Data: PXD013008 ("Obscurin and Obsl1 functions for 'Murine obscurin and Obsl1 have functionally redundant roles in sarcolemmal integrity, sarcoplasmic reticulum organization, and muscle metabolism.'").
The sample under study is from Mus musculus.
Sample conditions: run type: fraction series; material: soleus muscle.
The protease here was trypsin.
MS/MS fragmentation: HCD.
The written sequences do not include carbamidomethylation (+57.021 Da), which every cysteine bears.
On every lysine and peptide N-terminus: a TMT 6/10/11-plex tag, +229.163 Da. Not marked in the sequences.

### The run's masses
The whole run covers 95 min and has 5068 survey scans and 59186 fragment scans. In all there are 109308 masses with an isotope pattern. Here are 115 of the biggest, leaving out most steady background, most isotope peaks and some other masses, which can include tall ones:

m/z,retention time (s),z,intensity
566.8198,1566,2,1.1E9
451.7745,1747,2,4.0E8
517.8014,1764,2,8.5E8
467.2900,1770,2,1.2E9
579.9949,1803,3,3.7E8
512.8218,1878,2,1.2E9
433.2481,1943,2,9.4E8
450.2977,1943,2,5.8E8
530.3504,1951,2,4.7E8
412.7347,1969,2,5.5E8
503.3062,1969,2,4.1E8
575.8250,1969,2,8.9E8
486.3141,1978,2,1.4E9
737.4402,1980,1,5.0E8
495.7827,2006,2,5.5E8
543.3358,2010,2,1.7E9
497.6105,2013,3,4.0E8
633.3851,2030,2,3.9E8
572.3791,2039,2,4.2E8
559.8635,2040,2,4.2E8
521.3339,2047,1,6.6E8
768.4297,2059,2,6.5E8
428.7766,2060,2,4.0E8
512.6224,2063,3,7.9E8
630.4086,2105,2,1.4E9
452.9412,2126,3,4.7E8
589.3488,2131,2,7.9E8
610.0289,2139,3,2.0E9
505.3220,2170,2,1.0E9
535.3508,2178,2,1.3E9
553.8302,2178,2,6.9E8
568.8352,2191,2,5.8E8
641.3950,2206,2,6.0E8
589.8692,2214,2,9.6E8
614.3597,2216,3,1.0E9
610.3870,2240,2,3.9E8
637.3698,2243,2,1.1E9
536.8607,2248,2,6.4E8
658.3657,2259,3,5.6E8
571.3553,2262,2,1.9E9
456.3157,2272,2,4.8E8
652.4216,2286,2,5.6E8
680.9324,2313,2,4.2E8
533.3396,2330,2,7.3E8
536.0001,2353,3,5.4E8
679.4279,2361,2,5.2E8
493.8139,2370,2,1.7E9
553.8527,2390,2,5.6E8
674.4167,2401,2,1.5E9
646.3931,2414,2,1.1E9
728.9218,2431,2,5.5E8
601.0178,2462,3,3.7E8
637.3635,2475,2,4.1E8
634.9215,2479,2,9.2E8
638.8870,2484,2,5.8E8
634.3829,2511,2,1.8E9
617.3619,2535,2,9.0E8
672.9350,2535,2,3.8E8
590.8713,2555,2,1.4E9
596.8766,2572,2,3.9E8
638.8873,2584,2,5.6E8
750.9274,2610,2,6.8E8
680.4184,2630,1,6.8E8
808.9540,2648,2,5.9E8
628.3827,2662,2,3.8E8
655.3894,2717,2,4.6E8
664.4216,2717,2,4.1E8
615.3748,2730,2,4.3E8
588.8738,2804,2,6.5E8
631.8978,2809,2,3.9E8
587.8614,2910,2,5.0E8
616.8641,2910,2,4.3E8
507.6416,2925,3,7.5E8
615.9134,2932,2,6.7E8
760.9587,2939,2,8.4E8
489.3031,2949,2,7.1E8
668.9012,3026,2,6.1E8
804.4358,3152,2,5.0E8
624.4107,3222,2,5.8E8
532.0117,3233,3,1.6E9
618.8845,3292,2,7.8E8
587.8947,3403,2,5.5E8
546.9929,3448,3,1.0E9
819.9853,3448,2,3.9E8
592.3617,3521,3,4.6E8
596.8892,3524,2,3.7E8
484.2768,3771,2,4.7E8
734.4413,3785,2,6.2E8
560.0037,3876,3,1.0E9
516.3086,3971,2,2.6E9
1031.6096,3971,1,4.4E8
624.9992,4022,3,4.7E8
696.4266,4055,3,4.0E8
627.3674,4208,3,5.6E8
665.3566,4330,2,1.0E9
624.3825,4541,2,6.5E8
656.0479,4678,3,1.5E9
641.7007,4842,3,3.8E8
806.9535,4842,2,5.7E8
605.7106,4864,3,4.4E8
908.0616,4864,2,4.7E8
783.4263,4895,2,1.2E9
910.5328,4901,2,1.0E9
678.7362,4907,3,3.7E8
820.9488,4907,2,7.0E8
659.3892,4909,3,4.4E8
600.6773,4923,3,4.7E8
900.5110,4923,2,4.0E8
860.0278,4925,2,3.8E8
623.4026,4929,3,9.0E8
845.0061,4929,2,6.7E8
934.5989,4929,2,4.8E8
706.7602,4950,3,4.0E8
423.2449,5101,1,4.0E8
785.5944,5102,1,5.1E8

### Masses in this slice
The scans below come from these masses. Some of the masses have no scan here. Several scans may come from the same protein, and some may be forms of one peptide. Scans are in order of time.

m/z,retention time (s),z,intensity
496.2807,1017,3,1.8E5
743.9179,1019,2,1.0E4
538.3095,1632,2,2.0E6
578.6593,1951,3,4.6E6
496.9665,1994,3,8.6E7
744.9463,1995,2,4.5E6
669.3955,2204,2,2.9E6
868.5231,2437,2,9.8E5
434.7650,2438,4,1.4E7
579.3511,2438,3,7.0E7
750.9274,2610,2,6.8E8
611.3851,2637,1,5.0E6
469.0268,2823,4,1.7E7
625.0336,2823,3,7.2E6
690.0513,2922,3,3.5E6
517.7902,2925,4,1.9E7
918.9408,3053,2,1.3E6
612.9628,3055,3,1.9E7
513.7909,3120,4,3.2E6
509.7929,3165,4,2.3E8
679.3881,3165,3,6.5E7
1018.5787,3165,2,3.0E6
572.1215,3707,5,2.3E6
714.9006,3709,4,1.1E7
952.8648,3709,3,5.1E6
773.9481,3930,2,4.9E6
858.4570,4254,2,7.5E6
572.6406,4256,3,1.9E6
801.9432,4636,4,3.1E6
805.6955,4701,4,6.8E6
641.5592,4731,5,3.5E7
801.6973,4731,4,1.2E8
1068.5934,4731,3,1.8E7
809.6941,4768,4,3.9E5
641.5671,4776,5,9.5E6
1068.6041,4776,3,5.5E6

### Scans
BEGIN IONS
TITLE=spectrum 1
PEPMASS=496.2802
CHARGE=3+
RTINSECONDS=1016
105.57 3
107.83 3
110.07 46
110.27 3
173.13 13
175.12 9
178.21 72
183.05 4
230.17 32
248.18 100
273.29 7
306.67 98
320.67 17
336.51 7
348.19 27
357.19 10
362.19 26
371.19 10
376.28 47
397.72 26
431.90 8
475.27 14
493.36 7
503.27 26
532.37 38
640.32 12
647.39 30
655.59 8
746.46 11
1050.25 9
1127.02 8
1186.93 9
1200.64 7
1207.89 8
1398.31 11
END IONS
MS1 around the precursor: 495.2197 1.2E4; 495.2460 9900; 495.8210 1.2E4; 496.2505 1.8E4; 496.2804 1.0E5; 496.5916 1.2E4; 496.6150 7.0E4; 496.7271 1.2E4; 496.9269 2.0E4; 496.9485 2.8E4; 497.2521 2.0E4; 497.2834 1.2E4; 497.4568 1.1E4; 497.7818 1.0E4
Interpretation: GSEHTVDGVK
Probability: 0.99
From: Carbonic anhydrase 3 (Ca3, P16015)
Assigned peaks:
m/z 376.28: y1
m/z 110.07: immonium H
m/z 532.37: y3
m/z 230.17: tag ion
m/z 647.39: y4
m/z 362.19: b5-H2O++
m/z 503.27: b3
m/z 320.67: b4++
m/z 475.27: a3
m/z 640.32: b4
m/z 746.46: y5
m/z 371.19: b5++
m/z 1200.64: y9

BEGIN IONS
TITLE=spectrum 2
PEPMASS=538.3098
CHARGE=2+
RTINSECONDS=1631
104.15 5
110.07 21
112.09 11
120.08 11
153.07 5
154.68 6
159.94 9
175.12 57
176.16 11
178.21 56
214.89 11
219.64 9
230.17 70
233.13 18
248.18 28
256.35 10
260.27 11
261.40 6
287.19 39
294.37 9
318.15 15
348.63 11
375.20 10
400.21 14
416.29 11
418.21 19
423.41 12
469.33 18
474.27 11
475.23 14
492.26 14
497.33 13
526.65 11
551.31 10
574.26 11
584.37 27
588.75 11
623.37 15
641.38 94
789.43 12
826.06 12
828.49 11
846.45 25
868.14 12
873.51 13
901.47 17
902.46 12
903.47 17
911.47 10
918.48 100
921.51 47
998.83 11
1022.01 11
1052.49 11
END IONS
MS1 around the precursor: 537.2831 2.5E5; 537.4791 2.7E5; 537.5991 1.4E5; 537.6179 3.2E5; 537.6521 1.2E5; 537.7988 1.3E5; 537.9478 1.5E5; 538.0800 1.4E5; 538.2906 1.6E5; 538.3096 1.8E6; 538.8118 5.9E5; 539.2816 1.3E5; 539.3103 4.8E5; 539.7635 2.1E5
Interpretation: GPLSGPYR
Probability: 0.98
From: Carbonic anhydrase 3 (Ca3, P16015)
Assigned peaks:
m/z 641.38: b5
m/z 230.17: tag ion
m/z 175.12: y1
m/z 287.19: b1
m/z 584.37: b4
m/z 418.21: y3-NH3
m/z 469.33: a3
m/z 623.37: b5-H2O
m/z 475.23: y4-NH3
m/z 492.26: y4
m/z 497.33: b3
m/z 789.43: y7
m/z 112.09: immonium R-NH3

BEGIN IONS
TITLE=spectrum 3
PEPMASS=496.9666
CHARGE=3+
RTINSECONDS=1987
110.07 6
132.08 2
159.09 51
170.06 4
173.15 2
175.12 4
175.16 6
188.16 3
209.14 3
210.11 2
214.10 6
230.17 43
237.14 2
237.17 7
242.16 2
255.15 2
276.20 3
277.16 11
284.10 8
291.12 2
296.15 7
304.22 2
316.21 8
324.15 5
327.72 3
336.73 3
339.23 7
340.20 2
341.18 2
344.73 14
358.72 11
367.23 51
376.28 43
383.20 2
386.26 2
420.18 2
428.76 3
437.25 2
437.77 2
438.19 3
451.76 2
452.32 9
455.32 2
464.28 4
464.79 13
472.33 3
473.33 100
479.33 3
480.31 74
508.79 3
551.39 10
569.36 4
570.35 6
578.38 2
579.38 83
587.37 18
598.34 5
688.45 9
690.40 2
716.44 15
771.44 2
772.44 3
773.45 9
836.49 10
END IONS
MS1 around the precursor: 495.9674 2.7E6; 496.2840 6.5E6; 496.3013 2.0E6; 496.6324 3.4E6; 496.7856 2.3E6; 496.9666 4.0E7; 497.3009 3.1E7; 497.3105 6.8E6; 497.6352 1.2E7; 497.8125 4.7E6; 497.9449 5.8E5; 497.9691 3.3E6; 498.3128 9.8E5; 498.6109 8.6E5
Interpretation: HLVHWNPK
Probability: 0.99
From: Carbonic anhydrase 3 (Ca3, P16015)
Assigned peaks:
m/z 473.33: y2
m/z 579.38: b3
m/z 480.31: b2
m/z 159.09: immonium W
m/z 367.23: b1
m/z 230.17: tag ion
m/z 376.28: y1
m/z 587.37: y3
m/z 716.44: b4
m/z 358.72: b4++
m/z 551.39: a3
m/z 688.45: a4
m/z 452.32: a2
m/z 773.45: y4
m/z 339.23: a1
m/z 237.17: y2++
m/z 296.15: HW-CO internal
m/z 110.07: immonium H
m/z 570.35: y3-NH3
m/z 324.15: HW internal
m/z 569.36: y3-H2O
m/z 508.79: b6++
m/z 438.19: HWN internal
m/z 209.14: VH-CO internal
m/z 237.14: VH internal
m/z 455.32: y2-H2O
m/z 451.76: b5++

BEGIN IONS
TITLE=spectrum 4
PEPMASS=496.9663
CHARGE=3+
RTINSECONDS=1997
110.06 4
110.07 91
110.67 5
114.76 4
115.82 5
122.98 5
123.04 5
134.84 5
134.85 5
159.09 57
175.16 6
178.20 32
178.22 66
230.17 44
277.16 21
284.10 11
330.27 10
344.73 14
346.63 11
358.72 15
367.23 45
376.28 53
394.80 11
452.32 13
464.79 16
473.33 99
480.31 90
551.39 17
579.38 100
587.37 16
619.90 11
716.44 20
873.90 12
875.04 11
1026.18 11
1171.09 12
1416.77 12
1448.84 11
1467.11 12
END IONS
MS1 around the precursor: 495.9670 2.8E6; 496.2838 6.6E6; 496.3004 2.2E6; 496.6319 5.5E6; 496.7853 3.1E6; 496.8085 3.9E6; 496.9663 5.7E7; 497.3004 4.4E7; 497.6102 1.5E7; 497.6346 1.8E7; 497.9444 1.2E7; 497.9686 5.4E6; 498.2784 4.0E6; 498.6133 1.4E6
Same precursor as scan 3 and at about the same time. Recurring here: that scan's b1, b2, b3, b4, b4++, y1, y2 and y3.
Interpretation: HLVHWNPK
Probability: 0.99
From: Carbonic anhydrase 3 (Ca3, P16015)
Assigned peaks:
m/z 579.38: b3
m/z 473.33: y2
m/z 110.07: immonium H
m/z 480.31: b2
m/z 159.09: immonium W
m/z 376.28: y1
m/z 367.23: b1
m/z 230.17: tag ion
m/z 716.44: b4
m/z 551.39: a3
m/z 587.37: y3
m/z 358.72: b4++
m/z 452.32: a2

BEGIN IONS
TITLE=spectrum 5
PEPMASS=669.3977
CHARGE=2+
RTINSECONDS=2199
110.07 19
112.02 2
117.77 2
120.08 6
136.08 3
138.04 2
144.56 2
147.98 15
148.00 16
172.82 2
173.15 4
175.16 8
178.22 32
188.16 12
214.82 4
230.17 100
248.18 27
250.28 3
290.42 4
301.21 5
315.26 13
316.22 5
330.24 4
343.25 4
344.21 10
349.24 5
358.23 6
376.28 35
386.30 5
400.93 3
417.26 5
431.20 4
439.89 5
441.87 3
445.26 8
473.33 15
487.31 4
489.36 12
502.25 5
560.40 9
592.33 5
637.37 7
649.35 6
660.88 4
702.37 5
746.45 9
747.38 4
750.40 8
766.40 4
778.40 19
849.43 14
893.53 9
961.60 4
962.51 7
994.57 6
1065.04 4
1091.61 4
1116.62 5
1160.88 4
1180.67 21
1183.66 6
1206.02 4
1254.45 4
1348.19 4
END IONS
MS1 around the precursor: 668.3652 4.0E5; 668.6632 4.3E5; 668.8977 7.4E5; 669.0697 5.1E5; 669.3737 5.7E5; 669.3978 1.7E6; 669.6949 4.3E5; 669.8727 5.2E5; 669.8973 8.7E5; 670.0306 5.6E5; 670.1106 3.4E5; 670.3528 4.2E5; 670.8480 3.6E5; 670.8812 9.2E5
Interpretation: NTFGEALK
Probability: 0.99
From: Carbonic anhydrase 3 (Ca3, P16015)
Assigned peaks:
m/z 230.17: tag ion
m/z 376.28: y1
m/z 778.40: b5
m/z 849.43: b6
m/z 489.36: y2
m/z 344.21: b1
m/z 560.40: y3
m/z 893.53: y6
m/z 746.45: y5
m/z 750.40: a5
m/z 445.26: b2
m/z 962.51: b7
m/z 649.35: b4
m/z 120.08: immonium F
m/z 994.57: y7
m/z 316.22: a1
m/z 417.26: a2
m/z 592.33: b3
m/z 660.88: precursor-NH3++

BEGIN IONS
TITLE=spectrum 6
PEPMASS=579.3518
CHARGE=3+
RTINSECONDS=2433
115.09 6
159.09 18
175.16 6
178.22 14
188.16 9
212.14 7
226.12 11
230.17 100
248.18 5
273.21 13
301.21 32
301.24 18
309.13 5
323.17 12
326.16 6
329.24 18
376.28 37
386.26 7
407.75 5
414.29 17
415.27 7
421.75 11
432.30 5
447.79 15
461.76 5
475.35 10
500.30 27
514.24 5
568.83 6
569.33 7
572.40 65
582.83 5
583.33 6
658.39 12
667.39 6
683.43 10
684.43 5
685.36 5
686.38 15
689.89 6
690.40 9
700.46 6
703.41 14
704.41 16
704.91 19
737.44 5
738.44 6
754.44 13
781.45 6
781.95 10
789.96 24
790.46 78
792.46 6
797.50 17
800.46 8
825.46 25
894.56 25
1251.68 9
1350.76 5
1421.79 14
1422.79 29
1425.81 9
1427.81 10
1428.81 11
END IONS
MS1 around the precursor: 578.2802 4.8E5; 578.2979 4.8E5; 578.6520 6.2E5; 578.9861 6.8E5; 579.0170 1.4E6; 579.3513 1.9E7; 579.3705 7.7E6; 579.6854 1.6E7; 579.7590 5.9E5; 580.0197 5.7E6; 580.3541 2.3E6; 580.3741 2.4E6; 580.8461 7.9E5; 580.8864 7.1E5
Interpretation: VGNWRPPQPVK
Probability: 0.99
From: Carbonic anhydrase 3 (Ca3, P16015)
Assigned peaks:
m/z 230.17: tag ion
m/z 572.40: y3
m/z 376.28: y1
m/z 500.30: b3
m/z 894.56: y6
m/z 825.46: b5-NH3
m/z 704.91: y10++ 13C
m/z 329.24: b1
m/z 159.09: immonium W
m/z 301.24: a1
m/z 704.41: y10++
m/z 447.79: y6++
m/z 686.38: b4
m/z 323.17: PPQ internal
m/z 658.39: a4
m/z 421.75: b5++
m/z 683.43: y4-NH3
m/z 475.35: y2
m/z 386.26: b2
m/z 667.39: y9-NH3++
m/z 583.33: b8++ 13C
m/z 700.46: y4
m/z 461.76: b6-NH3++
m/z 582.83: b8++

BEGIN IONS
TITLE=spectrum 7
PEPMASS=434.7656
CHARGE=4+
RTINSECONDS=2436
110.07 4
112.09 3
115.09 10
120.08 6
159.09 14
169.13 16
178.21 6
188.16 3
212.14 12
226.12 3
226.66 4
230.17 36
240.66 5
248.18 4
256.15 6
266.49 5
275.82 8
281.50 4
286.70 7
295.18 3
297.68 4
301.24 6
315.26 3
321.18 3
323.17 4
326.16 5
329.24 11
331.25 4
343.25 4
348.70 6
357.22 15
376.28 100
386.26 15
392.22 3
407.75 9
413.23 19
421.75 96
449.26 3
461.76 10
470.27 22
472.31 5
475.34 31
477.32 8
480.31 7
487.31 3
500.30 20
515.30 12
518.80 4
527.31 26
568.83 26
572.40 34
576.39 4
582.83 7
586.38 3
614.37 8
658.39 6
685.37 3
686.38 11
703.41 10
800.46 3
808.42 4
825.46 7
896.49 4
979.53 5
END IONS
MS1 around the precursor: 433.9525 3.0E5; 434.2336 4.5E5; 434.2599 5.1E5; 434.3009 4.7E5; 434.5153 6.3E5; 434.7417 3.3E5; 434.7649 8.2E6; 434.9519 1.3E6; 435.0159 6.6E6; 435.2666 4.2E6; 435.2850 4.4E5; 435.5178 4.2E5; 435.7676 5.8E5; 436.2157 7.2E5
The same neutral mass as scan 6, at another charge and at about the same time. Recurring here: scan 6's b2, b3, b4, b5++, b8++, y1, y2 and y3.
Interpretation: VGNWRPPQPVK
Probability: 0.99
From: Carbonic anhydrase 3 (Ca3, P16015)
Assigned peaks:
m/z 376.28: y1
m/z 421.75: b5++
m/z 230.17: tag ion
m/z 572.40: y3
m/z 475.34: y2
m/z 470.27: b6++
m/z 500.30: b3
m/z 413.23: b5-NH3++
m/z 386.26: b2
m/z 159.09: immonium W
m/z 329.24: b1
m/z 686.38: b4
m/z 461.76: b6-NH3++
m/z 286.70: y3++
m/z 582.83: b8++
m/z 825.46: b5-NH3
m/z 301.24: a1
m/z 658.39: a4
m/z 472.31: a3
m/z 323.17: PPQ internal
m/z 518.80: b7++
m/z 112.09: immonium R-NH3
m/z 226.12: PQ internal

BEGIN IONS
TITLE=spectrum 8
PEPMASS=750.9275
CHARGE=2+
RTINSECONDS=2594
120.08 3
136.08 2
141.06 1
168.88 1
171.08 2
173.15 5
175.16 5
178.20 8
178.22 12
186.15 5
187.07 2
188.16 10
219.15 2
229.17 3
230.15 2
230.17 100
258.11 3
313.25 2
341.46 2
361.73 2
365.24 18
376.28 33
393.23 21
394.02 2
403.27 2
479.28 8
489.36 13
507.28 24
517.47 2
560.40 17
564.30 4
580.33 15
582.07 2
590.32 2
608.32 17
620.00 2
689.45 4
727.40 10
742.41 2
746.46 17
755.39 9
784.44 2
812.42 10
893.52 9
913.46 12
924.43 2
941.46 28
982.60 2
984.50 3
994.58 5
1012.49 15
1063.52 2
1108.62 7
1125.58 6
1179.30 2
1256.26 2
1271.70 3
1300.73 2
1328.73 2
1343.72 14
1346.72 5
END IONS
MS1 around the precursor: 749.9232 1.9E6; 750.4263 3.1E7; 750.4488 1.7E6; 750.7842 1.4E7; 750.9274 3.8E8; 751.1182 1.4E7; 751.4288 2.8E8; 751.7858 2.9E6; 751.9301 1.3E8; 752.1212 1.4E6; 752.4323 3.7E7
Compared with scan 5, this peptide measures about 163.06 Da heavier. Recurring here: scan 5's y1, y2, y3, y5, y6 and y7. Moved by the same mass: that scan's b1 to 507.28 (b2 here), b2 to 608.32 (b3 here), b3 to 755.39 (b4 here), b4 to 812.42 (b5 here), b5 to 941.46 (b6 here).
Interpretation: YNTFGEALK
Probability: 0.99
From: Carbonic anhydrase 3 (Ca3, P16015)
Assigned peaks:
m/z 230.17: tag ion
m/z 376.28: y1
m/z 941.46: b6
m/z 507.28: b2
m/z 393.23: b1
m/z 365.24: a1
m/z 608.32: b3
m/z 560.40: y3
m/z 746.46: y5
m/z 580.33: a3
m/z 1012.49: b7
m/z 489.36: y2
m/z 913.46: a6
m/z 812.42: b5
m/z 727.40: a4
m/z 893.52: y6
m/z 755.39: b4
m/z 479.28: a2
m/z 1108.62: y8
m/z 1125.58: b8
m/z 994.58: y7
m/z 689.45: y4
m/z 258.11: GEA internal
m/z 984.50: a7
m/z 120.08: immonium F
m/z 136.08: immonium Y
m/z 590.32: b3-H2O
m/z 742.41: precursor-NH3++
m/z 924.43: b6-NH3

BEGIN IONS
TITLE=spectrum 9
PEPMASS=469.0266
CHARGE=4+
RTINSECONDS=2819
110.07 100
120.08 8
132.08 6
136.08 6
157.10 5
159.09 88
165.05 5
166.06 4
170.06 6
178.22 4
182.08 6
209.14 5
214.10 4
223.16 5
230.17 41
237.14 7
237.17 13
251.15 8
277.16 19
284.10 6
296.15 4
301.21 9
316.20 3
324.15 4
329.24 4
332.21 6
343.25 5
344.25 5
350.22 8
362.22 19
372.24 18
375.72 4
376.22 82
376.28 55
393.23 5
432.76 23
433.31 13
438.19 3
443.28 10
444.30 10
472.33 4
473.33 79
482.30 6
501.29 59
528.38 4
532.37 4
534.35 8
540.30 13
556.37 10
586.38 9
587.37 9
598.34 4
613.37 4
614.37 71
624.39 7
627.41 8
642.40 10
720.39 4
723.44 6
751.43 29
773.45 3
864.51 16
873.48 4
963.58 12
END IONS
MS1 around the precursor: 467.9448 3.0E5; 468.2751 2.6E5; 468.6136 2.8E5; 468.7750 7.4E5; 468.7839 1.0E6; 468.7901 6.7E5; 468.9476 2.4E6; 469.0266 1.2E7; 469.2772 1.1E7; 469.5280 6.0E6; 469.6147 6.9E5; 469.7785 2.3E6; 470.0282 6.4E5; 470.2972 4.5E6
Compared with scan 3, this peptide measures about 384.20 Da heavier. Shared peaks include scan 3's y1, y2, y2++, y3 and y4. Moved by the same mass: scan 3's b1 to 751.43 (b5 here), b2 to 864.51 (b6 here), b3 to 963.58 (b7 here).
Interpretation: AAELHLVHWNPK
Probability: 0.99
From: Carbonic anhydrase 3 (Ca3, P16015)
Assigned peaks:
m/z 110.07: immonium H
m/z 159.09: immonium W
m/z 376.22: b5++
m/z 473.33: y2
m/z 614.37: b4
m/z 501.29: b3
m/z 376.28: y1
m/z 230.17: tag ion
m/z 751.43: b5
m/z 432.76: b6++
m/z 372.24: b2
m/z 864.51: b6
m/z 237.17: y2++
m/z 963.58: b7
m/z 587.37: y3
m/z 301.21: b1
m/z 586.38: a4
m/z 350.22: HLV internal
m/z 251.15: LH internal
m/z 237.14: VH internal
m/z 723.44: a5
m/z 482.30: b7++
m/z 209.14: VH-CO internal
m/z 344.25: a2
m/z 223.16: LH-CO internal
m/z 324.15: HW internal
m/z 296.15: HW-CO internal
m/z 438.19: HWN internal
m/z 773.45: y4

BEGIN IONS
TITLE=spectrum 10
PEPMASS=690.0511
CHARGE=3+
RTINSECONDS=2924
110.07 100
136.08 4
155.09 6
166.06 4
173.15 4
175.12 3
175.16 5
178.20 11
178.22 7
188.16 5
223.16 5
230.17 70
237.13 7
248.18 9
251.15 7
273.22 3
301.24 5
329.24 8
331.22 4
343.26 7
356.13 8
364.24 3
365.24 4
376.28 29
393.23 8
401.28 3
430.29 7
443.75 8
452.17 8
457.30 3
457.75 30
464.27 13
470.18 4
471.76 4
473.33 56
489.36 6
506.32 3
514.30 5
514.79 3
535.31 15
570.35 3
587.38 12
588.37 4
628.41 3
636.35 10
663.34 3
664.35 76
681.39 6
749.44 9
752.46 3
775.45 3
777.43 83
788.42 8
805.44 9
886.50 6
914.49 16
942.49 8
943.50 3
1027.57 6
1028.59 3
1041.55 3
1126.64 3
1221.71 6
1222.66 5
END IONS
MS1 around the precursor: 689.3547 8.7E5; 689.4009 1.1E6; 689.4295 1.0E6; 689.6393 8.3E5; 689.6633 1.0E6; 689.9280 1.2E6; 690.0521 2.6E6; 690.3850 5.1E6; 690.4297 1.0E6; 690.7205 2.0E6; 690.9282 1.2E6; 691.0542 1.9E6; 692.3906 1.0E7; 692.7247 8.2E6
Relative to scan 9, the neutral mass is about 195.05 Da heavier. The peaks in common include that scan's y1, y2 and y3.
Interpretation: YAAELHLVHW[Dioxidation]NPK
Probability: 0.90
From: Carbonic anhydrase 3 (Ca3, P16015)
Assigned peaks:
m/z 110.07: immonium H
m/z 777.43: b5
m/z 664.35: b4
m/z 230.17: tag ion
m/z 473.33: y2
m/z 457.75: b6++
m/z 376.28: y1
m/z 914.49: b6
m/z 535.31: b3
m/z 464.27: b2
m/z 587.38: y3
m/z 636.35: a4
m/z 805.44: y4
m/z 749.44: a5
m/z 788.42: y4-NH3
m/z 356.13: HW[Dioxidation] internal
m/z 393.23: b1
m/z 251.15: LH internal
m/z 237.13: VH internal
m/z 886.50: a6
m/z 223.16: LH-CO internal
m/z 470.18: HW[Dioxidation]N internal
m/z 471.76: y5++
m/z 365.24: a1
m/z 136.08: immonium Y
m/z 570.35: y3-NH3
m/z 1126.64: b8
m/z 364.24: LHL internal

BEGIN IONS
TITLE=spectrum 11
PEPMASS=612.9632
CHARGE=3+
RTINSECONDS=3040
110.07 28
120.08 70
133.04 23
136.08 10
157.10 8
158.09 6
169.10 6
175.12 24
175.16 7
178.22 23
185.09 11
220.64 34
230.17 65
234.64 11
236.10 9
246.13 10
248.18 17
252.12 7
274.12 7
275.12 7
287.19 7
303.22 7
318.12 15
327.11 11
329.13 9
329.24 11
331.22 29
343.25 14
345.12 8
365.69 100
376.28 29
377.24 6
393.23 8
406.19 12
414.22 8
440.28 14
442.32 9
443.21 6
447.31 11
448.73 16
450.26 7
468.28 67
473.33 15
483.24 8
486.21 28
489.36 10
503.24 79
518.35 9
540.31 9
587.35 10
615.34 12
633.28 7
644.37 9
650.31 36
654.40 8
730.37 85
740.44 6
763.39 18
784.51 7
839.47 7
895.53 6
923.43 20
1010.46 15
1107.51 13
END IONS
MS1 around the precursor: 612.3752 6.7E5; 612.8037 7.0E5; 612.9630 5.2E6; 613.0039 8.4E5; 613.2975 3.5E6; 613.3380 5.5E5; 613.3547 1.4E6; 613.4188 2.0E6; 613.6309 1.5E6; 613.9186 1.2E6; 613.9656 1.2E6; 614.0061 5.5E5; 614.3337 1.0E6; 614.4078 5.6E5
Interpretation: THFDPSCLFPACR
Probability: 0.99
From: Carbonic anhydrase 3 (Ca3, P16015)
Assigned peaks:
m/z 365.69: b4++
m/z 730.37: b4
m/z 503.24: y4
m/z 120.08: immonium F
m/z 468.28: b2
m/z 230.17: tag ion
m/z 650.31: y5
m/z 331.22: b1
m/z 486.21: y4-NH3
m/z 110.07: immonium H
m/z 175.12: y1
m/z 133.04: immonium C(cam)
m/z 923.43: y7
m/z 763.39: y6
m/z 448.73: b6-H2O++
m/z 1010.46: y8
m/z 318.12: y2-NH3
m/z 440.28: a2
m/z 1107.51: y9
m/z 615.34: b3
m/z 406.19: y3
m/z 327.11: PSC-H2O internal
m/z 234.64: b2++
m/z 185.09: PS internal
m/z 246.13: CL-CO internal
m/z 587.35: a3
m/z 329.13: PAC internal
m/z 345.12: PSC internal
m/z 157.10: PS-CO internal
m/z 414.22: b5++
m/z 274.12: CL internal
m/z 633.28: y5-NH3
m/z 450.26: b2-H2O
m/z 303.22: a1
m/z 252.12: y4++
m/z 169.10: PA internal
m/z 158.09: y1-NH3

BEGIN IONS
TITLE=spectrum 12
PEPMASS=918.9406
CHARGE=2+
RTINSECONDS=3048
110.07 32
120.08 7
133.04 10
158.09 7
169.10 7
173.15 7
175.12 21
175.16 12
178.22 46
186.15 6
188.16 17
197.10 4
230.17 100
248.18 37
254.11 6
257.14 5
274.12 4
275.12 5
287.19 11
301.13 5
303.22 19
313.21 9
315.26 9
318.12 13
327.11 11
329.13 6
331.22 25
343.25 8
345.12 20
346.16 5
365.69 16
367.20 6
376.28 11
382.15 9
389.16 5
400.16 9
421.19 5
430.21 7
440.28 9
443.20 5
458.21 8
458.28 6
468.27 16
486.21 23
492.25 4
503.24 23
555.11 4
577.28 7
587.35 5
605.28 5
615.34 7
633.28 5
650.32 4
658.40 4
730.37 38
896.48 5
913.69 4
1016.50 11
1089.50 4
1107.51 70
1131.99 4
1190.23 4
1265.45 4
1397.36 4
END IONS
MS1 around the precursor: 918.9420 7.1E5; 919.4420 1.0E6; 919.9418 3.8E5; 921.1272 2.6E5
Same neutral mass as scan 11, in a different charge state and at about the same time. Recurring here: that scan's b1, b2, b3, b4, y1, y4 and y9.
Interpretation: THFDPSCLFPACR
Probability: 0.99
From: Carbonic anhydrase 3 (Ca3, P16015)
Assigned peaks:
m/z 230.17: tag ion
m/z 1107.51: y9
m/z 730.37: b4
m/z 110.07: immonium H
m/z 331.22: b1
m/z 486.21: y4-NH3
m/z 503.24: y4
m/z 175.12: y1
m/z 345.12: PSC internal
m/z 303.22: a1
m/z 468.27: b2
m/z 318.12: y2-NH3
m/z 327.11: PSC-H2O internal
m/z 133.04: immonium C(cam)
m/z 400.16: HFD internal
m/z 440.28: a2
m/z 458.21: PSCL internal
m/z 120.08: immonium F
m/z 158.09: y1-NH3
m/z 615.34: b3
m/z 169.10: PA internal
m/z 329.13: PAC internal
m/z 633.28: y5-NH3
m/z 587.35: a3
m/z 389.16: y3-NH3
m/z 274.12: CL internal
m/z 1089.50: y9-H2O

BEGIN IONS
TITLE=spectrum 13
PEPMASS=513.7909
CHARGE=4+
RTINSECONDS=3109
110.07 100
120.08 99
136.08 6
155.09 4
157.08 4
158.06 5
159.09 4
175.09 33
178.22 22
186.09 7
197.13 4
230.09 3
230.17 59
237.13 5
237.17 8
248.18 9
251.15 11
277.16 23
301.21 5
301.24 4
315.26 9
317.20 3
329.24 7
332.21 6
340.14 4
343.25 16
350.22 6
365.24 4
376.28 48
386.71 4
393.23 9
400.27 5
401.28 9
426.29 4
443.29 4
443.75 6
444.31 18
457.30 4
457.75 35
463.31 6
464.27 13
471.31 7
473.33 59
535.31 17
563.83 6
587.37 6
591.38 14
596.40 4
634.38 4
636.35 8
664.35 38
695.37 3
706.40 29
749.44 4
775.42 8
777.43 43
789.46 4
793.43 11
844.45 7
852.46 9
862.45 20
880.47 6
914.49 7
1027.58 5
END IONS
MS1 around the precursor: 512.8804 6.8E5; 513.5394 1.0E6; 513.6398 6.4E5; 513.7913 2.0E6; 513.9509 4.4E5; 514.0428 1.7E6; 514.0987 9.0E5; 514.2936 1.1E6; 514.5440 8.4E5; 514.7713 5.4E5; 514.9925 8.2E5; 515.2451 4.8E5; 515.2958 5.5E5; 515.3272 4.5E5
Relative to scan 10, the neutral mass is about 16.00 Da lighter. Recurring here: that scan's b3, b4, b5, b6, b6++, y1, y2 and y3.
Interpretation: YAAELHLVHW[Oxidation]NPK
Probability: 0.70
From: Carbonic anhydrase 3 (Ca3, P16015), if the peptide is right
Assigned peaks:
m/z 110.07: immonium H
m/z 473.33: y2
m/z 230.17: tag ion
m/z 376.28: y1
m/z 777.43: b5
m/z 664.35: b4
m/z 457.75: b6++
m/z 535.31: b3
m/z 464.27: b2
m/z 251.15: LH internal
m/z 393.23: b1
m/z 636.35: a4
m/z 237.17: y2++
m/z 914.49: b6
m/z 587.37: y3
m/z 563.83: b8++
m/z 136.08: immonium Y
m/z 350.22: HLV internal
m/z 1027.58: b7
m/z 237.13: VH internal
m/z 749.44: a5
m/z 365.24: a1
m/z 159.09: immonium W
m/z 386.71: y4-NH3++

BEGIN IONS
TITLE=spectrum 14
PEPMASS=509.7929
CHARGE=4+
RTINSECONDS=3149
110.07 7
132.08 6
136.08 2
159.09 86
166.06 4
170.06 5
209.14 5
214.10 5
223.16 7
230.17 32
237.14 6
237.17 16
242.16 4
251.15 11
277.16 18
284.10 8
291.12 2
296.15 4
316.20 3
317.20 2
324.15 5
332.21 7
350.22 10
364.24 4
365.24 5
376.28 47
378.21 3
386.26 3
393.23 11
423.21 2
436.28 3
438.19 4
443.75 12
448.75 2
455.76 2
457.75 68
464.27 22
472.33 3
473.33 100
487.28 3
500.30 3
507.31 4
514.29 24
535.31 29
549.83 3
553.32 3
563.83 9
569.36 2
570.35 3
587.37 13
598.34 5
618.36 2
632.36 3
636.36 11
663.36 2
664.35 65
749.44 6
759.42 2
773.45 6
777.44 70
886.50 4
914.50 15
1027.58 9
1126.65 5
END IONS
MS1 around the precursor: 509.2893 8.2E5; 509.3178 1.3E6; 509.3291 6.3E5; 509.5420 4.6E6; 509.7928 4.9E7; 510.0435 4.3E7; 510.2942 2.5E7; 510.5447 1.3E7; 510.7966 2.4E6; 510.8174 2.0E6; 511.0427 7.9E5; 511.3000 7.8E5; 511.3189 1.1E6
Against scan 10, the neutral mass is about 31.99 Da lighter. The peaks in common include that scan's b4, b5, b6, b6++, b8, y1, y2 and y3. Moved by the same mass, divided by the ion's charge: that scan's y4 to 773.45, y5++ to 455.76.
Interpretation: YAAELHLVHWNPK
Probability: 0.99
From: Carbonic anhydrase 3 (Ca3, P16015)
Assigned peaks:
m/z 473.33: y2
m/z 159.09: immonium W
m/z 777.44: b5
m/z 457.75: b6++
m/z 664.35: b4
m/z 376.28: y1
m/z 230.17: tag ion
m/z 535.31: b3
m/z 514.29: b7++
m/z 464.27: b2
m/z 237.17: y2++
m/z 914.50: b6
m/z 587.37: y3
m/z 393.23: b1
m/z 251.15: LH internal
m/z 636.36: a4
m/z 350.22: HLV internal
m/z 563.83: b8++
m/z 1027.58: b7
m/z 110.07: immonium H
m/z 223.16: LH-CO internal
m/z 237.14: VH internal
m/z 773.45: y4
m/z 749.44: a5
m/z 1126.65: b8
m/z 209.14: VH-CO internal
m/z 324.15: HW internal
m/z 365.24: a1
m/z 296.15: HW-CO internal
m/z 886.50: a6
m/z 438.19: HWN internal
m/z 507.31: a3
m/z 364.24: LHL internal
m/z 436.28: a2
m/z 570.35: y3-NH3
m/z 487.28: HLVH internal
m/z 553.32: y7-NH3++
m/z 632.36: b9++
m/z 136.08: immonium Y
m/z 455.76: y5++
m/z 448.75: b6-H2O++
m/z 569.36: y3-H2O
m/z 759.42: b5-H2O
m/z 423.21: VHW internal

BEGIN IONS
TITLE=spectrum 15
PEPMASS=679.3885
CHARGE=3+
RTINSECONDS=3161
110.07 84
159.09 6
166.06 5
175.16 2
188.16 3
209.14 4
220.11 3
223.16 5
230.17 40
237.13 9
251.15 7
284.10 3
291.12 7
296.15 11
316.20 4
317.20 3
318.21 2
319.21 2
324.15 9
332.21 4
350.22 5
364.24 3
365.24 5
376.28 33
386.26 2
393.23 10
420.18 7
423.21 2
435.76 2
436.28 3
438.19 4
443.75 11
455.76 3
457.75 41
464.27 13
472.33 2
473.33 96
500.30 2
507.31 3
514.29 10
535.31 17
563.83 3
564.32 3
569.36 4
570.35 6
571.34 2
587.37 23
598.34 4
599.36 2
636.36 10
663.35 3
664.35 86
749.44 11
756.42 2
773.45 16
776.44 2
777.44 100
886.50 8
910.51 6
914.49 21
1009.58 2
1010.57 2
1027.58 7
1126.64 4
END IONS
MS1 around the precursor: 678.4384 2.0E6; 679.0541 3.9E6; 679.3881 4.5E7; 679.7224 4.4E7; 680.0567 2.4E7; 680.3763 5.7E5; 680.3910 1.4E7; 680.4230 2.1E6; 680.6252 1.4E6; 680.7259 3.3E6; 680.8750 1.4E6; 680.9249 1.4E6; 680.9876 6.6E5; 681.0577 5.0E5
The same neutral mass as scan 14, at another charge and at about the same time. Shared peaks include scan 14's b7++, b8, b8++, y1, y2, y3, y4 and y5++.
Interpretation: YAAELHLVHWNPK
Probability: 0.99
From: Carbonic anhydrase 3 (Ca3, P16015)
Assigned peaks:
m/z 777.44: b5
m/z 473.33: y2
m/z 664.35: b4
m/z 110.07: immonium H
m/z 457.75: b6++
m/z 230.17: tag ion
m/z 376.28: y1
m/z 587.37: y3
m/z 914.49: b6
m/z 535.31: b3
m/z 773.45: y4
m/z 464.27: b2
m/z 296.15: HW-CO internal
m/z 749.44: a5
m/z 636.36: a4
m/z 514.29: b7++
m/z 393.23: b1
m/z 237.13: VH internal
m/z 324.15: HW internal
m/z 886.50: a6
m/z 1027.58: b7
m/z 251.15: LH internal
m/z 570.35: y3-NH3
m/z 159.09: immonium W
m/z 910.51: y5
m/z 350.22: HLV internal
m/z 223.16: LH-CO internal
m/z 365.24: a1
m/z 569.36: y3-H2O
m/z 438.19: HWN internal
m/z 209.14: VH-CO internal
m/z 1126.64: b8
m/z 436.28: a2
m/z 455.76: y5++
m/z 564.32: b8++ 13C
m/z 563.83: b8++
m/z 507.31: a3
m/z 364.24: LHL internal
m/z 756.42: y4-NH3
m/z 423.21: VHW internal
m/z 1009.58: y6

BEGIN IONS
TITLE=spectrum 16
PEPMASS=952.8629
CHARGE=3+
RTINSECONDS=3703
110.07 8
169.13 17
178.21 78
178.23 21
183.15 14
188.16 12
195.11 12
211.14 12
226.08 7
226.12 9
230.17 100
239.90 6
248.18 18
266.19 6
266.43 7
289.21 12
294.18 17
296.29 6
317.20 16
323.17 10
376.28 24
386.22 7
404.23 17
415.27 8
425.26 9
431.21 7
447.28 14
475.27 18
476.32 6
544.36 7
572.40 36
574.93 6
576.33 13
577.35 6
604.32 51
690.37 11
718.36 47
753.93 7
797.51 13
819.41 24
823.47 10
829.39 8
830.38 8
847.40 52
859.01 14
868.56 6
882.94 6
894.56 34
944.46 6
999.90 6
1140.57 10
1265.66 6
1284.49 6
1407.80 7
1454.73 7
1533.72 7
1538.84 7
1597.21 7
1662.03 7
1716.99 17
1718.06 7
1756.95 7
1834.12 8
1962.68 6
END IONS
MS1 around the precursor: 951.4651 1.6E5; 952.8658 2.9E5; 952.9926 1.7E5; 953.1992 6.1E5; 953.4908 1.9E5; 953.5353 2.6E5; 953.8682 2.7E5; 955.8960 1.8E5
Relative to scan 6, the neutral mass is about 1120.53 Da heavier. Recurring here: scan 6's y1, y3 and y6.
Interpretation: SSAENEPPVPLVGNWRPPQPVK
Probability: 0.99
From: Carbonic anhydrase 3 (Ca3, P16015)
Assigned peaks:
m/z 230.17: tag ion
m/z 847.40: b6
m/z 604.32: b4
m/z 718.36: b5
m/z 572.40: y3
m/z 894.56: y6
m/z 376.28: y1
m/z 819.41: a6
m/z 475.27: b3
m/z 404.23: b2
m/z 294.18: PPV internal
m/z 1716.99: y13
m/z 317.20: b1
m/z 183.15: PL-CO internal
m/z 447.28: a3
m/z 859.01: y13++
m/z 797.51: y5
m/z 211.14: PL internal
m/z 195.11: PP internal
m/z 289.21: a1
m/z 690.37: a5
m/z 323.17: PPQ internal
m/z 1140.57: b9
m/z 226.12: PQ internal
m/z 830.38: b6-NH3
m/z 829.39: b6-H2O
m/z 1407.80: y10
m/z 386.22: b2-H2O
m/z 753.93: y11++
m/z 944.46: b7

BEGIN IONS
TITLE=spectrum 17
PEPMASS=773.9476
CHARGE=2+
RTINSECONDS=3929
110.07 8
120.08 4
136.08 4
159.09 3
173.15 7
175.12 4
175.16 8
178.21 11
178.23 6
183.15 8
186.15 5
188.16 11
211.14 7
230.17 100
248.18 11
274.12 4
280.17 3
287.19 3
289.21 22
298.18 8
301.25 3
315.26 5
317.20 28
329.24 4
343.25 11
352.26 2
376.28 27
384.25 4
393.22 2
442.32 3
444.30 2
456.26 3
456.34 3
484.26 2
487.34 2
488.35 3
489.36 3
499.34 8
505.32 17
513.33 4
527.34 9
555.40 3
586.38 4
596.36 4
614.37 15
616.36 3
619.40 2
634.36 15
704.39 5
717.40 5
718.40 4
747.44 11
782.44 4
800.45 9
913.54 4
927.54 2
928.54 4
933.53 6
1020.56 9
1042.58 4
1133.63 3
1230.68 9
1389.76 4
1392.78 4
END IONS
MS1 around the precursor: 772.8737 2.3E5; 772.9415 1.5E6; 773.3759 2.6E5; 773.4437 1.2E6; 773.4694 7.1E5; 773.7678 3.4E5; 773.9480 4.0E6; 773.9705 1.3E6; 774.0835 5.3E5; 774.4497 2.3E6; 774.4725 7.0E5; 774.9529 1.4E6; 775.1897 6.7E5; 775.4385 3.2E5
Interpretation: SPLSWIEEK
Probability: 0.99
From: Biliverdin reductase A (Blvra, Q9CY64)
Assigned peaks:
m/z 230.17: tag ion
m/z 317.20: b1
m/z 376.28: y1
m/z 289.21: a1
m/z 505.32: y2
m/z 634.36: y3
m/z 614.37: b4
m/z 747.44: y4
m/z 1230.68: y8
m/z 800.45: b5
m/z 527.34: b3
m/z 1020.56: y6
m/z 183.15: PL-CO internal
m/z 298.18: PLS internal
m/z 499.34: a3
m/z 211.14: PL internal
m/z 933.53: y5
m/z 274.12: SW internal
m/z 782.44: b5-H2O
m/z 586.38: a4
m/z 913.54: b6
m/z 596.36: b4-H2O
m/z 1042.58: b7
m/z 159.09: immonium W
m/z 1133.63: y7
m/z 280.17: PLS-H2O internal
m/z 616.36: y3-H2O

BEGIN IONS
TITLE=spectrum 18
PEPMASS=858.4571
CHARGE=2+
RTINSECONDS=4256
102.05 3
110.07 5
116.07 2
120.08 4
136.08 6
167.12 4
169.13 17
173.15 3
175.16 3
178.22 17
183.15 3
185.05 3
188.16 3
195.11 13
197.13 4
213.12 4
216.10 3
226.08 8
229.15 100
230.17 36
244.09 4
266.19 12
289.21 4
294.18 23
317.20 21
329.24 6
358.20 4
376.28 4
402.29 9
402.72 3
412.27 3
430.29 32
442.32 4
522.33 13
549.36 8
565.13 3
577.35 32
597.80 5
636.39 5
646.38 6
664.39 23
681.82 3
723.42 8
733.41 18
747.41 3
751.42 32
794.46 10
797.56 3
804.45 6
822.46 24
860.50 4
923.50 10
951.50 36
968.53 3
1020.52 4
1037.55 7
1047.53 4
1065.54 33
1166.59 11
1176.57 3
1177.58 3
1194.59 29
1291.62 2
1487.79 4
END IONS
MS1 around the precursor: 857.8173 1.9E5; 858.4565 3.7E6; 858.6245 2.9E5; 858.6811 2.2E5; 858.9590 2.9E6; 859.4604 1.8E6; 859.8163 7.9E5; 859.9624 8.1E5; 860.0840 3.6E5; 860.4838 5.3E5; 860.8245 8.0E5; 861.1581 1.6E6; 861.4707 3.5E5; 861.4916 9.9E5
Interpretation: SLFSSAENEPPVPL
Probability: 0.99
From: Carbonic anhydrase 3 (Ca3, P16015)
Assigned peaks:
m/z 229.15: y2
m/z 230.17: tag ion
m/z 951.50: b7
m/z 1065.54: b8
m/z 751.42: b5
m/z 577.35: b3
m/z 430.29: b2
m/z 1194.59: b9
m/z 822.46: b6
m/z 664.39: b4
m/z 294.18: PPV internal
m/z 317.20: b1
m/z 733.41: b5-H2O
m/z 169.13: PV-CO internal
m/z 522.33: y5
m/z 195.11: PP internal
m/z 1166.59: a9
m/z 923.50: a7
m/z 794.46: a6
m/z 402.29: a2
m/z 723.42: a5
m/z 549.36: a3
m/z 226.08: EN-H2O internal
m/z 1037.55: a8
m/z 646.38: b4-H2O
m/z 804.45: b6-H2O
m/z 636.39: a4
m/z 197.13: PV internal
m/z 120.08: immonium F
m/z 167.12: PP-CO internal
m/z 289.21: a1
m/z 244.09: EN internal
m/z 1047.53: b8-H2O
m/z 102.05: immonium E
m/z 412.27: b2-H2O
m/z 747.41: y7-H2O
m/z 1177.58: b9-H2O 13C
m/z 1176.57: b9-H2O
m/z 216.10: EN-CO internal

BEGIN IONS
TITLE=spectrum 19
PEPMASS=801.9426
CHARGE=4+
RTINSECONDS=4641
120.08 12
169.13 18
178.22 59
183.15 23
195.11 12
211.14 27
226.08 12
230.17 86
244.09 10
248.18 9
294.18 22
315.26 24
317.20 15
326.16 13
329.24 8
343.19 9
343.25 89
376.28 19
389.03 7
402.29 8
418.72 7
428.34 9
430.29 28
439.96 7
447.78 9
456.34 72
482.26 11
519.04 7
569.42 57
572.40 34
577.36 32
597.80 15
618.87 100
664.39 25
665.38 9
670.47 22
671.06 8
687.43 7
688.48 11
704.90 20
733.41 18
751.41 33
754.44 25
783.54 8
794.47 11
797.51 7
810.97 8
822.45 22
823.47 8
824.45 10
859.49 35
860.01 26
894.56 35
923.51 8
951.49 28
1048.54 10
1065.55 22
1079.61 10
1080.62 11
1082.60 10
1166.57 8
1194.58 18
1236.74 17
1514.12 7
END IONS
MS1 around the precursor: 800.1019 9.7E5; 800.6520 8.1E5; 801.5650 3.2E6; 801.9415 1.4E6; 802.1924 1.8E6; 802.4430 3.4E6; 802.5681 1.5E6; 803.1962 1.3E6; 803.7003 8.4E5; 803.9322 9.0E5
Compared with scan 16, this peptide measures about 348.17 Da heavier. Shared peaks include that scan's b1, y1, y3, y5 and y6.
Interpretation: SLFSSAENEPPVPLVGN[Deamidated]WRPPQPVK
Probability: 0.99
From: Carbonic anhydrase 3 (Ca3, P16015)
Assigned peaks:
m/z 618.87: y8++
m/z 230.17: tag ion
m/z 859.49: y13++
m/z 894.56: y6
m/z 572.40: y3
m/z 751.41: b5
m/z 577.36: b3
m/z 430.29: b2
m/z 951.49: b7
m/z 211.14: PL internal
m/z 754.44: y11++
m/z 664.39: b4
m/z 183.15: PL-CO internal
m/z 1065.55: b8
m/z 822.45: b6
m/z 294.18: PPV internal
m/z 704.90: y10++
m/z 376.28: y1
m/z 1194.58: b9
m/z 733.41: b5-H2O
m/z 1236.74: y8
m/z 317.20: b1
m/z 226.08: EN-H2O internal
m/z 120.08: immonium F
m/z 195.11: PP internal
m/z 794.47: a6
m/z 482.26: PLVGN[Deamidated] internal
m/z 244.09: EN internal
m/z 447.78: y6++
m/z 343.19: WR internal
m/z 671.06: y16+++
m/z 402.29: a2
m/z 810.97: y12++
m/z 923.51: a7
m/z 797.51: y5

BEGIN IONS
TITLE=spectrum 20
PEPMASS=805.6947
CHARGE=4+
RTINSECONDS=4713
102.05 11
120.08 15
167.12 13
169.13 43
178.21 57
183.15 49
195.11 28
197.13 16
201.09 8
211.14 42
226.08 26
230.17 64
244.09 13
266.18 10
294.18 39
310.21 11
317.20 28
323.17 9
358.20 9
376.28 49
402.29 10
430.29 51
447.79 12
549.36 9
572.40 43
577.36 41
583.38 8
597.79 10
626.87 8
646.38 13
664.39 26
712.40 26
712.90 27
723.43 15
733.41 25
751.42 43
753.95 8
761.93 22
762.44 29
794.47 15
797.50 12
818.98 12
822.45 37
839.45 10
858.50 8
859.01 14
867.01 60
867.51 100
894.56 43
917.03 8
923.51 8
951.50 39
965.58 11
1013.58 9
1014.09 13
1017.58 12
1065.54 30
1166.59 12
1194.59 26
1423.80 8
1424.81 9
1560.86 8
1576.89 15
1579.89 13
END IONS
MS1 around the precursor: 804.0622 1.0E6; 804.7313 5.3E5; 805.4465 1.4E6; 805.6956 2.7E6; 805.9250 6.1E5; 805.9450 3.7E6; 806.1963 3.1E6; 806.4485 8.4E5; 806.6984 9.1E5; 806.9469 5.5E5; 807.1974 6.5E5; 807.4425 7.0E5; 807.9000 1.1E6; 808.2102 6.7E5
Relative to scan 19, the neutral mass is about 15.01 Da heavier. Shared peaks include scan 19's b7, b8, b9, y1, y3, y5, y6 and y6++. Moved by the same mass, divided by the ion's charge: scan 19's y10++ to 712.40, y11++ to 761.93, y13++ to 867.01.
Interpretation: SLFSSAENEPPVPLVGNW[Oxidation]RPPQPVK
Probability: 0.70
From: Carbonic anhydrase 3 (Ca3, P16015), if the peptide is right
Assigned peaks:
m/z 867.51: y13++ 13C
m/z 230.17: tag ion
m/z 867.01: y13++
m/z 430.29: b2
m/z 183.15: PL-CO internal
m/z 376.28: y1
m/z 572.40: y3
m/z 894.56: y6
m/z 169.13: PV-CO internal
m/z 751.42: b5
m/z 211.14: PL internal
m/z 577.36: b3
m/z 951.50: b7
m/z 294.18: PPV internal
m/z 822.45: b6
m/z 1065.54: b8
m/z 762.44: y11++ 13C
m/z 317.20: b1
m/z 195.11: PP internal
m/z 712.90: y10++ 13C
m/z 664.39: b4
m/z 1194.59: b9
m/z 712.40: y10++
m/z 226.08: EN-H2O internal
m/z 733.41: b5-H2O
m/z 761.93: y11++
m/z 197.13: PV internal
m/z 794.47: a6
m/z 120.08: immonium F
m/z 723.43: a5
m/z 859.01: y13-NH3++ 13C
m/z 1014.09: y16++ 13C
m/z 646.38: b4-H2O
m/z 244.09: EN internal
m/z 167.12: PP-CO internal
m/z 447.79: y6++
m/z 1166.59: a9
m/z 797.50: y5
m/z 310.21: VPL internal
m/z 102.05: immonium E
m/z 402.29: a2
m/z 323.17: PPQ internal
m/z 549.36: a3
m/z 1013.58: y16++
m/z 1424.81: y10 13C
m/z 858.50: y13-NH3++
m/z 201.09: AE internal
m/z 1423.80: y10
m/z 626.87: y8++

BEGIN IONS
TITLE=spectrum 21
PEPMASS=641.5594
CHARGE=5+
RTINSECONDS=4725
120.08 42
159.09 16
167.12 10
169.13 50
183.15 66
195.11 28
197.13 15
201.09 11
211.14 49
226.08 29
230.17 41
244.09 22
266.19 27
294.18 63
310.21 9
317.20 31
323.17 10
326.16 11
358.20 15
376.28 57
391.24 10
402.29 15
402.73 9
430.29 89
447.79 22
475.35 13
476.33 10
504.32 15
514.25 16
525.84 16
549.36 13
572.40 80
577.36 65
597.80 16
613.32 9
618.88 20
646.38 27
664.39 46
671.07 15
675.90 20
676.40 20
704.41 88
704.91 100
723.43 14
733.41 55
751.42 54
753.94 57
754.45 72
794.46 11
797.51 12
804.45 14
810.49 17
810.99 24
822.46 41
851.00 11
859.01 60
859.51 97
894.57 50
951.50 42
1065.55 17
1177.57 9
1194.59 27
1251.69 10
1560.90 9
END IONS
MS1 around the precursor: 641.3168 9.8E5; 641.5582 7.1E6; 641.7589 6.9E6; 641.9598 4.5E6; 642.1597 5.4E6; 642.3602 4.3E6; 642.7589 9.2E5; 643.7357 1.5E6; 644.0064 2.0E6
Against scan 19, this peptide measures about 0.98 Da lighter. The peaks in common include that scan's b8, b9, y1, y3, y5, y6, y6++ and y8++. Moved by the same mass, divided by the ion's charge: that scan's y10++ to 704.41, y11++ to 753.94, y12++ to 810.49, y13++ to 859.01.
Interpretation: SLFSSAENEPPVPLVGNWRPPQPVK
Probability: 0.99
From: Carbonic anhydrase 3 (Ca3, P16015)
Assigned peaks:
m/z 704.91: y10++ 13C
m/z 859.51: y13++ 13C
m/z 430.29: b2
m/z 704.41: y10++
m/z 572.40: y3
m/z 754.45: y11++ 13C
m/z 183.15: PL-CO internal
m/z 577.36: b3
m/z 294.18: PPV internal
m/z 859.01: y13++
m/z 753.94: y11++
m/z 376.28: y1
m/z 733.41: b5-H2O
m/z 751.42: b5
m/z 894.57: y6
m/z 169.13: PV-CO internal
m/z 211.14: PL internal
m/z 664.39: b4
m/z 120.08: immonium F
m/z 951.50: b7
m/z 822.46: b6
m/z 230.17: tag ion
m/z 317.20: b1
m/z 226.08: EN-H2O internal
m/z 195.11: PP internal
m/z 1194.59: b9
m/z 646.38: b4-H2O
m/z 810.99: y12++ 13C
m/z 244.09: EN internal
m/z 447.79: y6++
m/z 618.88: y8++
m/z 676.40: y9++ 13C
m/z 675.90: y9++
m/z 810.49: y12++
m/z 1065.55: b8
m/z 514.25: GNWR internal
m/z 525.84: y7++
m/z 159.09: immonium W
m/z 504.32: PPVPL internal
m/z 402.29: a2
m/z 197.13: PV internal
m/z 723.43: a5
m/z 804.45: b6-H2O
m/z 475.35: y2
m/z 549.36: a3
m/z 797.51: y5
m/z 201.09: AE internal
m/z 794.46: a6
m/z 167.12: PP-CO internal
m/z 323.17: PPQ internal
m/z 391.24: PPVP internal
m/z 1177.57: b9-NH3
m/z 310.21: VPL internal

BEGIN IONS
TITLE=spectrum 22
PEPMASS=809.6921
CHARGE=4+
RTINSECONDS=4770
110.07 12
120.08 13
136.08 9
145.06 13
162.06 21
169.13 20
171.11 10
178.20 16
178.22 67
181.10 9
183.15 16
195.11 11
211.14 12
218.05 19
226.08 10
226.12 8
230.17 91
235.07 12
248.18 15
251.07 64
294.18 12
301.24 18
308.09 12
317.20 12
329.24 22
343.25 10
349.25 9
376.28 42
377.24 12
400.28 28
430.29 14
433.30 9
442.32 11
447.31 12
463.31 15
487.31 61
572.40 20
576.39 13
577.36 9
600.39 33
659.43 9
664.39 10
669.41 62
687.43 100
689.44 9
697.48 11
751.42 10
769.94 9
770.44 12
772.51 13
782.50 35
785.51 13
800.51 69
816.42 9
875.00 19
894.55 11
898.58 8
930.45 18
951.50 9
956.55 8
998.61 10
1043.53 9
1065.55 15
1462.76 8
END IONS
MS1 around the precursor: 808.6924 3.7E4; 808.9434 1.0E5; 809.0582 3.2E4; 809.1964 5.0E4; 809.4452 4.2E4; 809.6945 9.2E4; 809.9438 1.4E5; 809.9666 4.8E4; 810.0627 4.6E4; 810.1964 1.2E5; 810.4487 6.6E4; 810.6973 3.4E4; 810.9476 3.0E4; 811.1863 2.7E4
Interpretation: SLFSSAENEPPVPLVGNW[Dioxidation]RPPQPVK
Probability: 0.35
From: Carbonic anhydrase 3 (Ca3, P16015), if the peptide is right
Assigned peaks:
m/z 230.17: tag ion
m/z 376.28: y1
m/z 572.40: y3
m/z 875.00: y13++
m/z 1065.55: b8
m/z 430.29: b2
m/z 120.08: immonium F
m/z 770.44: y11++ 13C
m/z 317.20: b1
m/z 894.55: y6
m/z 751.42: b5
m/z 664.39: b4
m/z 577.36: b3
m/z 769.94: y11++
m/z 951.50: b7

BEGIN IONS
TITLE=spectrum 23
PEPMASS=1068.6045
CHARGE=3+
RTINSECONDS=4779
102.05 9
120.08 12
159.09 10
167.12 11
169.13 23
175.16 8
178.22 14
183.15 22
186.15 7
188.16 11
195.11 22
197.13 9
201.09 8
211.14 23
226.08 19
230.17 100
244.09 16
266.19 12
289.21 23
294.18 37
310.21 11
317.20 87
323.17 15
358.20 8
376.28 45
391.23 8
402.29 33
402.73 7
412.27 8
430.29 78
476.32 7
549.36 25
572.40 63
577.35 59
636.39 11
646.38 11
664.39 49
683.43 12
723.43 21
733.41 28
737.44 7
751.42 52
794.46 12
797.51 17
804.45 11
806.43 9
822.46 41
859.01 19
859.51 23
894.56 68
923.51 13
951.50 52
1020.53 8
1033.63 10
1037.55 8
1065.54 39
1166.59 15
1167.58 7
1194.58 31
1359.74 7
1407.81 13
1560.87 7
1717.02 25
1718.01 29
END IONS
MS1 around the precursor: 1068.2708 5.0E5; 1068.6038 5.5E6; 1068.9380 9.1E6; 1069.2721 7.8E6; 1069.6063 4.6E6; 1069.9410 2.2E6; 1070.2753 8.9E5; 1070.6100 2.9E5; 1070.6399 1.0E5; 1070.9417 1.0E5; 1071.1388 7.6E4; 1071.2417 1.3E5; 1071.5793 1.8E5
The same neutral mass as scan 21, at another charge. Shared peaks include scan 21's b7, b8, b9, y1, y3, y5, y6 and y13++.
Interpretation: SLFSSAENEPPVPLVGNWRPPQPVK
Probability: 0.90
From: Carbonic anhydrase 3 (Ca3, P16015)
Assigned peaks:
m/z 230.17: tag ion
m/z 317.20: b1
m/z 430.29: b2
m/z 894.56: y6
m/z 572.40: y3
m/z 577.35: b3
m/z 751.42: b5
m/z 951.50: b7
m/z 664.39: b4
m/z 376.28: y1
m/z 822.46: b6
m/z 1065.54: b8
m/z 294.18: PPV internal
m/z 402.29: a2
m/z 1194.58: b9
m/z 1718.01: y13 13C
m/z 733.41: b5-H2O
m/z 1717.02: y13
m/z 549.36: a3
m/z 211.14: PL internal
m/z 289.21: a1
m/z 859.51: y13++ 13C
m/z 169.13: PV-CO internal
m/z 183.15: PL-CO internal
m/z 195.11: PP internal
m/z 723.43: a5
m/z 226.08: EN-H2O internal
m/z 859.01: y13++
m/z 797.51: y5
m/z 244.09: EN internal
m/z 1166.59: a9
m/z 323.17: PPQ internal
m/z 1407.81: y10
m/z 120.08: immonium F
m/z 794.46: a6
m/z 683.43: y4-NH3
m/z 804.45: b6-H2O
m/z 310.21: VPL internal
m/z 636.39: a4
m/z 646.38: b4-H2O
m/z 167.12: PP-CO internal
m/z 1033.63: y7-NH3
m/z 159.09: immonium W
m/z 197.13: PV internal
m/z 102.05: immonium E
m/z 391.23: PPVP internal
m/z 201.09: AE internal
m/z 412.27: b2-H2O
m/z 1037.55: a8

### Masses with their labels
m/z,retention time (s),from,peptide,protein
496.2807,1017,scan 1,GSEHTVDGVK,Ca3
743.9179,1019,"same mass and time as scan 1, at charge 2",GSEHTVDGVK,Ca3
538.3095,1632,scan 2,GPLSGPYR,Ca3
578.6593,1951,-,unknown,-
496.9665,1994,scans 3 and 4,HLVHWNPK,Ca3
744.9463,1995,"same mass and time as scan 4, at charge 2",HLVHWNPK,Ca3
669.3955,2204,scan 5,NTFGEALK,Ca3
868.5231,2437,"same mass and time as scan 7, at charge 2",VGNWRPPQPVK,Ca3
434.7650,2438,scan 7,VGNWRPPQPVK,Ca3
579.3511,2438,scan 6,VGNWRPPQPVK,Ca3
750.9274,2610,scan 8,YNTFGEALK,Ca3
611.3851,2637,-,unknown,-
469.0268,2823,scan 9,AAELHLVHWNPK,Ca3
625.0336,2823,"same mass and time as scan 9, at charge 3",AAELHLVHWNPK,Ca3
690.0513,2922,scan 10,YAAELHLVHW[Dioxidation]NPK,Ca3
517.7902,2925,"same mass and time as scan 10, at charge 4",YAAELHLVHW[Dioxidation]NPK,Ca3
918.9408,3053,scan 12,THFDPSCLFPACR,Ca3
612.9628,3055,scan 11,THFDPSCLFPACR,Ca3
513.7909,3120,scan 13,YAAELHLVHW[Oxidation]NPK (uncertain),"Ca3, if the peptide is right"
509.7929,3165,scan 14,YAAELHLVHWNPK,Ca3
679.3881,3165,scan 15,YAAELHLVHWNPK,Ca3
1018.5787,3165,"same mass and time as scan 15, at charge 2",YAAELHLVHWNPK,Ca3
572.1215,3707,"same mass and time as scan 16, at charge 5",SSAENEPPVPLVGNWRPPQPVK,Ca3
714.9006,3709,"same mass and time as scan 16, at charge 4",SSAENEPPVPLVGNWRPPQPVK,Ca3
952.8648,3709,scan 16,SSAENEPPVPLVGNWRPPQPVK,Ca3
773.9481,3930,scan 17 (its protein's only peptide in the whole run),SPLSWIEEK,Blvra (rests on one peptide)
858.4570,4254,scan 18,SLFSSAENEPPVPL,Ca3
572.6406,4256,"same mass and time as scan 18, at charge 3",SLFSSAENEPPVPL,Ca3
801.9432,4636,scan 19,SLFSSAENEPPVPLVGN[Deamidated]WRPPQPVK,Ca3
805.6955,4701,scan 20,SLFSSAENEPPVPLVGNW[Oxidation]RPPQPVK (uncertain),"Ca3, if the peptide is right"
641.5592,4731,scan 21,SLFSSAENEPPVPLVGNWRPPQPVK,Ca3
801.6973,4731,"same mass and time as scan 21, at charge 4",SLFSSAENEPPVPLVGNWRPPQPVK,Ca3
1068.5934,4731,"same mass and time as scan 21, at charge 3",SLFSSAENEPPVPLVGNWRPPQPVK,Ca3
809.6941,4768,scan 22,SLFSSAENEPPVPLVGNW[Dioxidation]RPPQPVK (only a guess),"Ca3, if the peptide is right"
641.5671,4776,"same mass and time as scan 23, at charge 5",SLFSSAENEPPVPLVGNWRPPQPVK,Ca3
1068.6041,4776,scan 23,SLFSSAENEPPVPLVGNWRPPQPVK,Ca3

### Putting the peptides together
- Scans 1, 2, 3, 4, 5, 6, 7, 8, 9, 10, 11, 12, 14, 15, 16, 18, 19, 21 and 23: 12 peptides of Carbonic anhydrase 3 (Ca3, P16015). These scans cover residues 82-89, 104-135, 176-188 and 227-251 of its 260 residues. Scans 13, 20 and 22 may belong here too.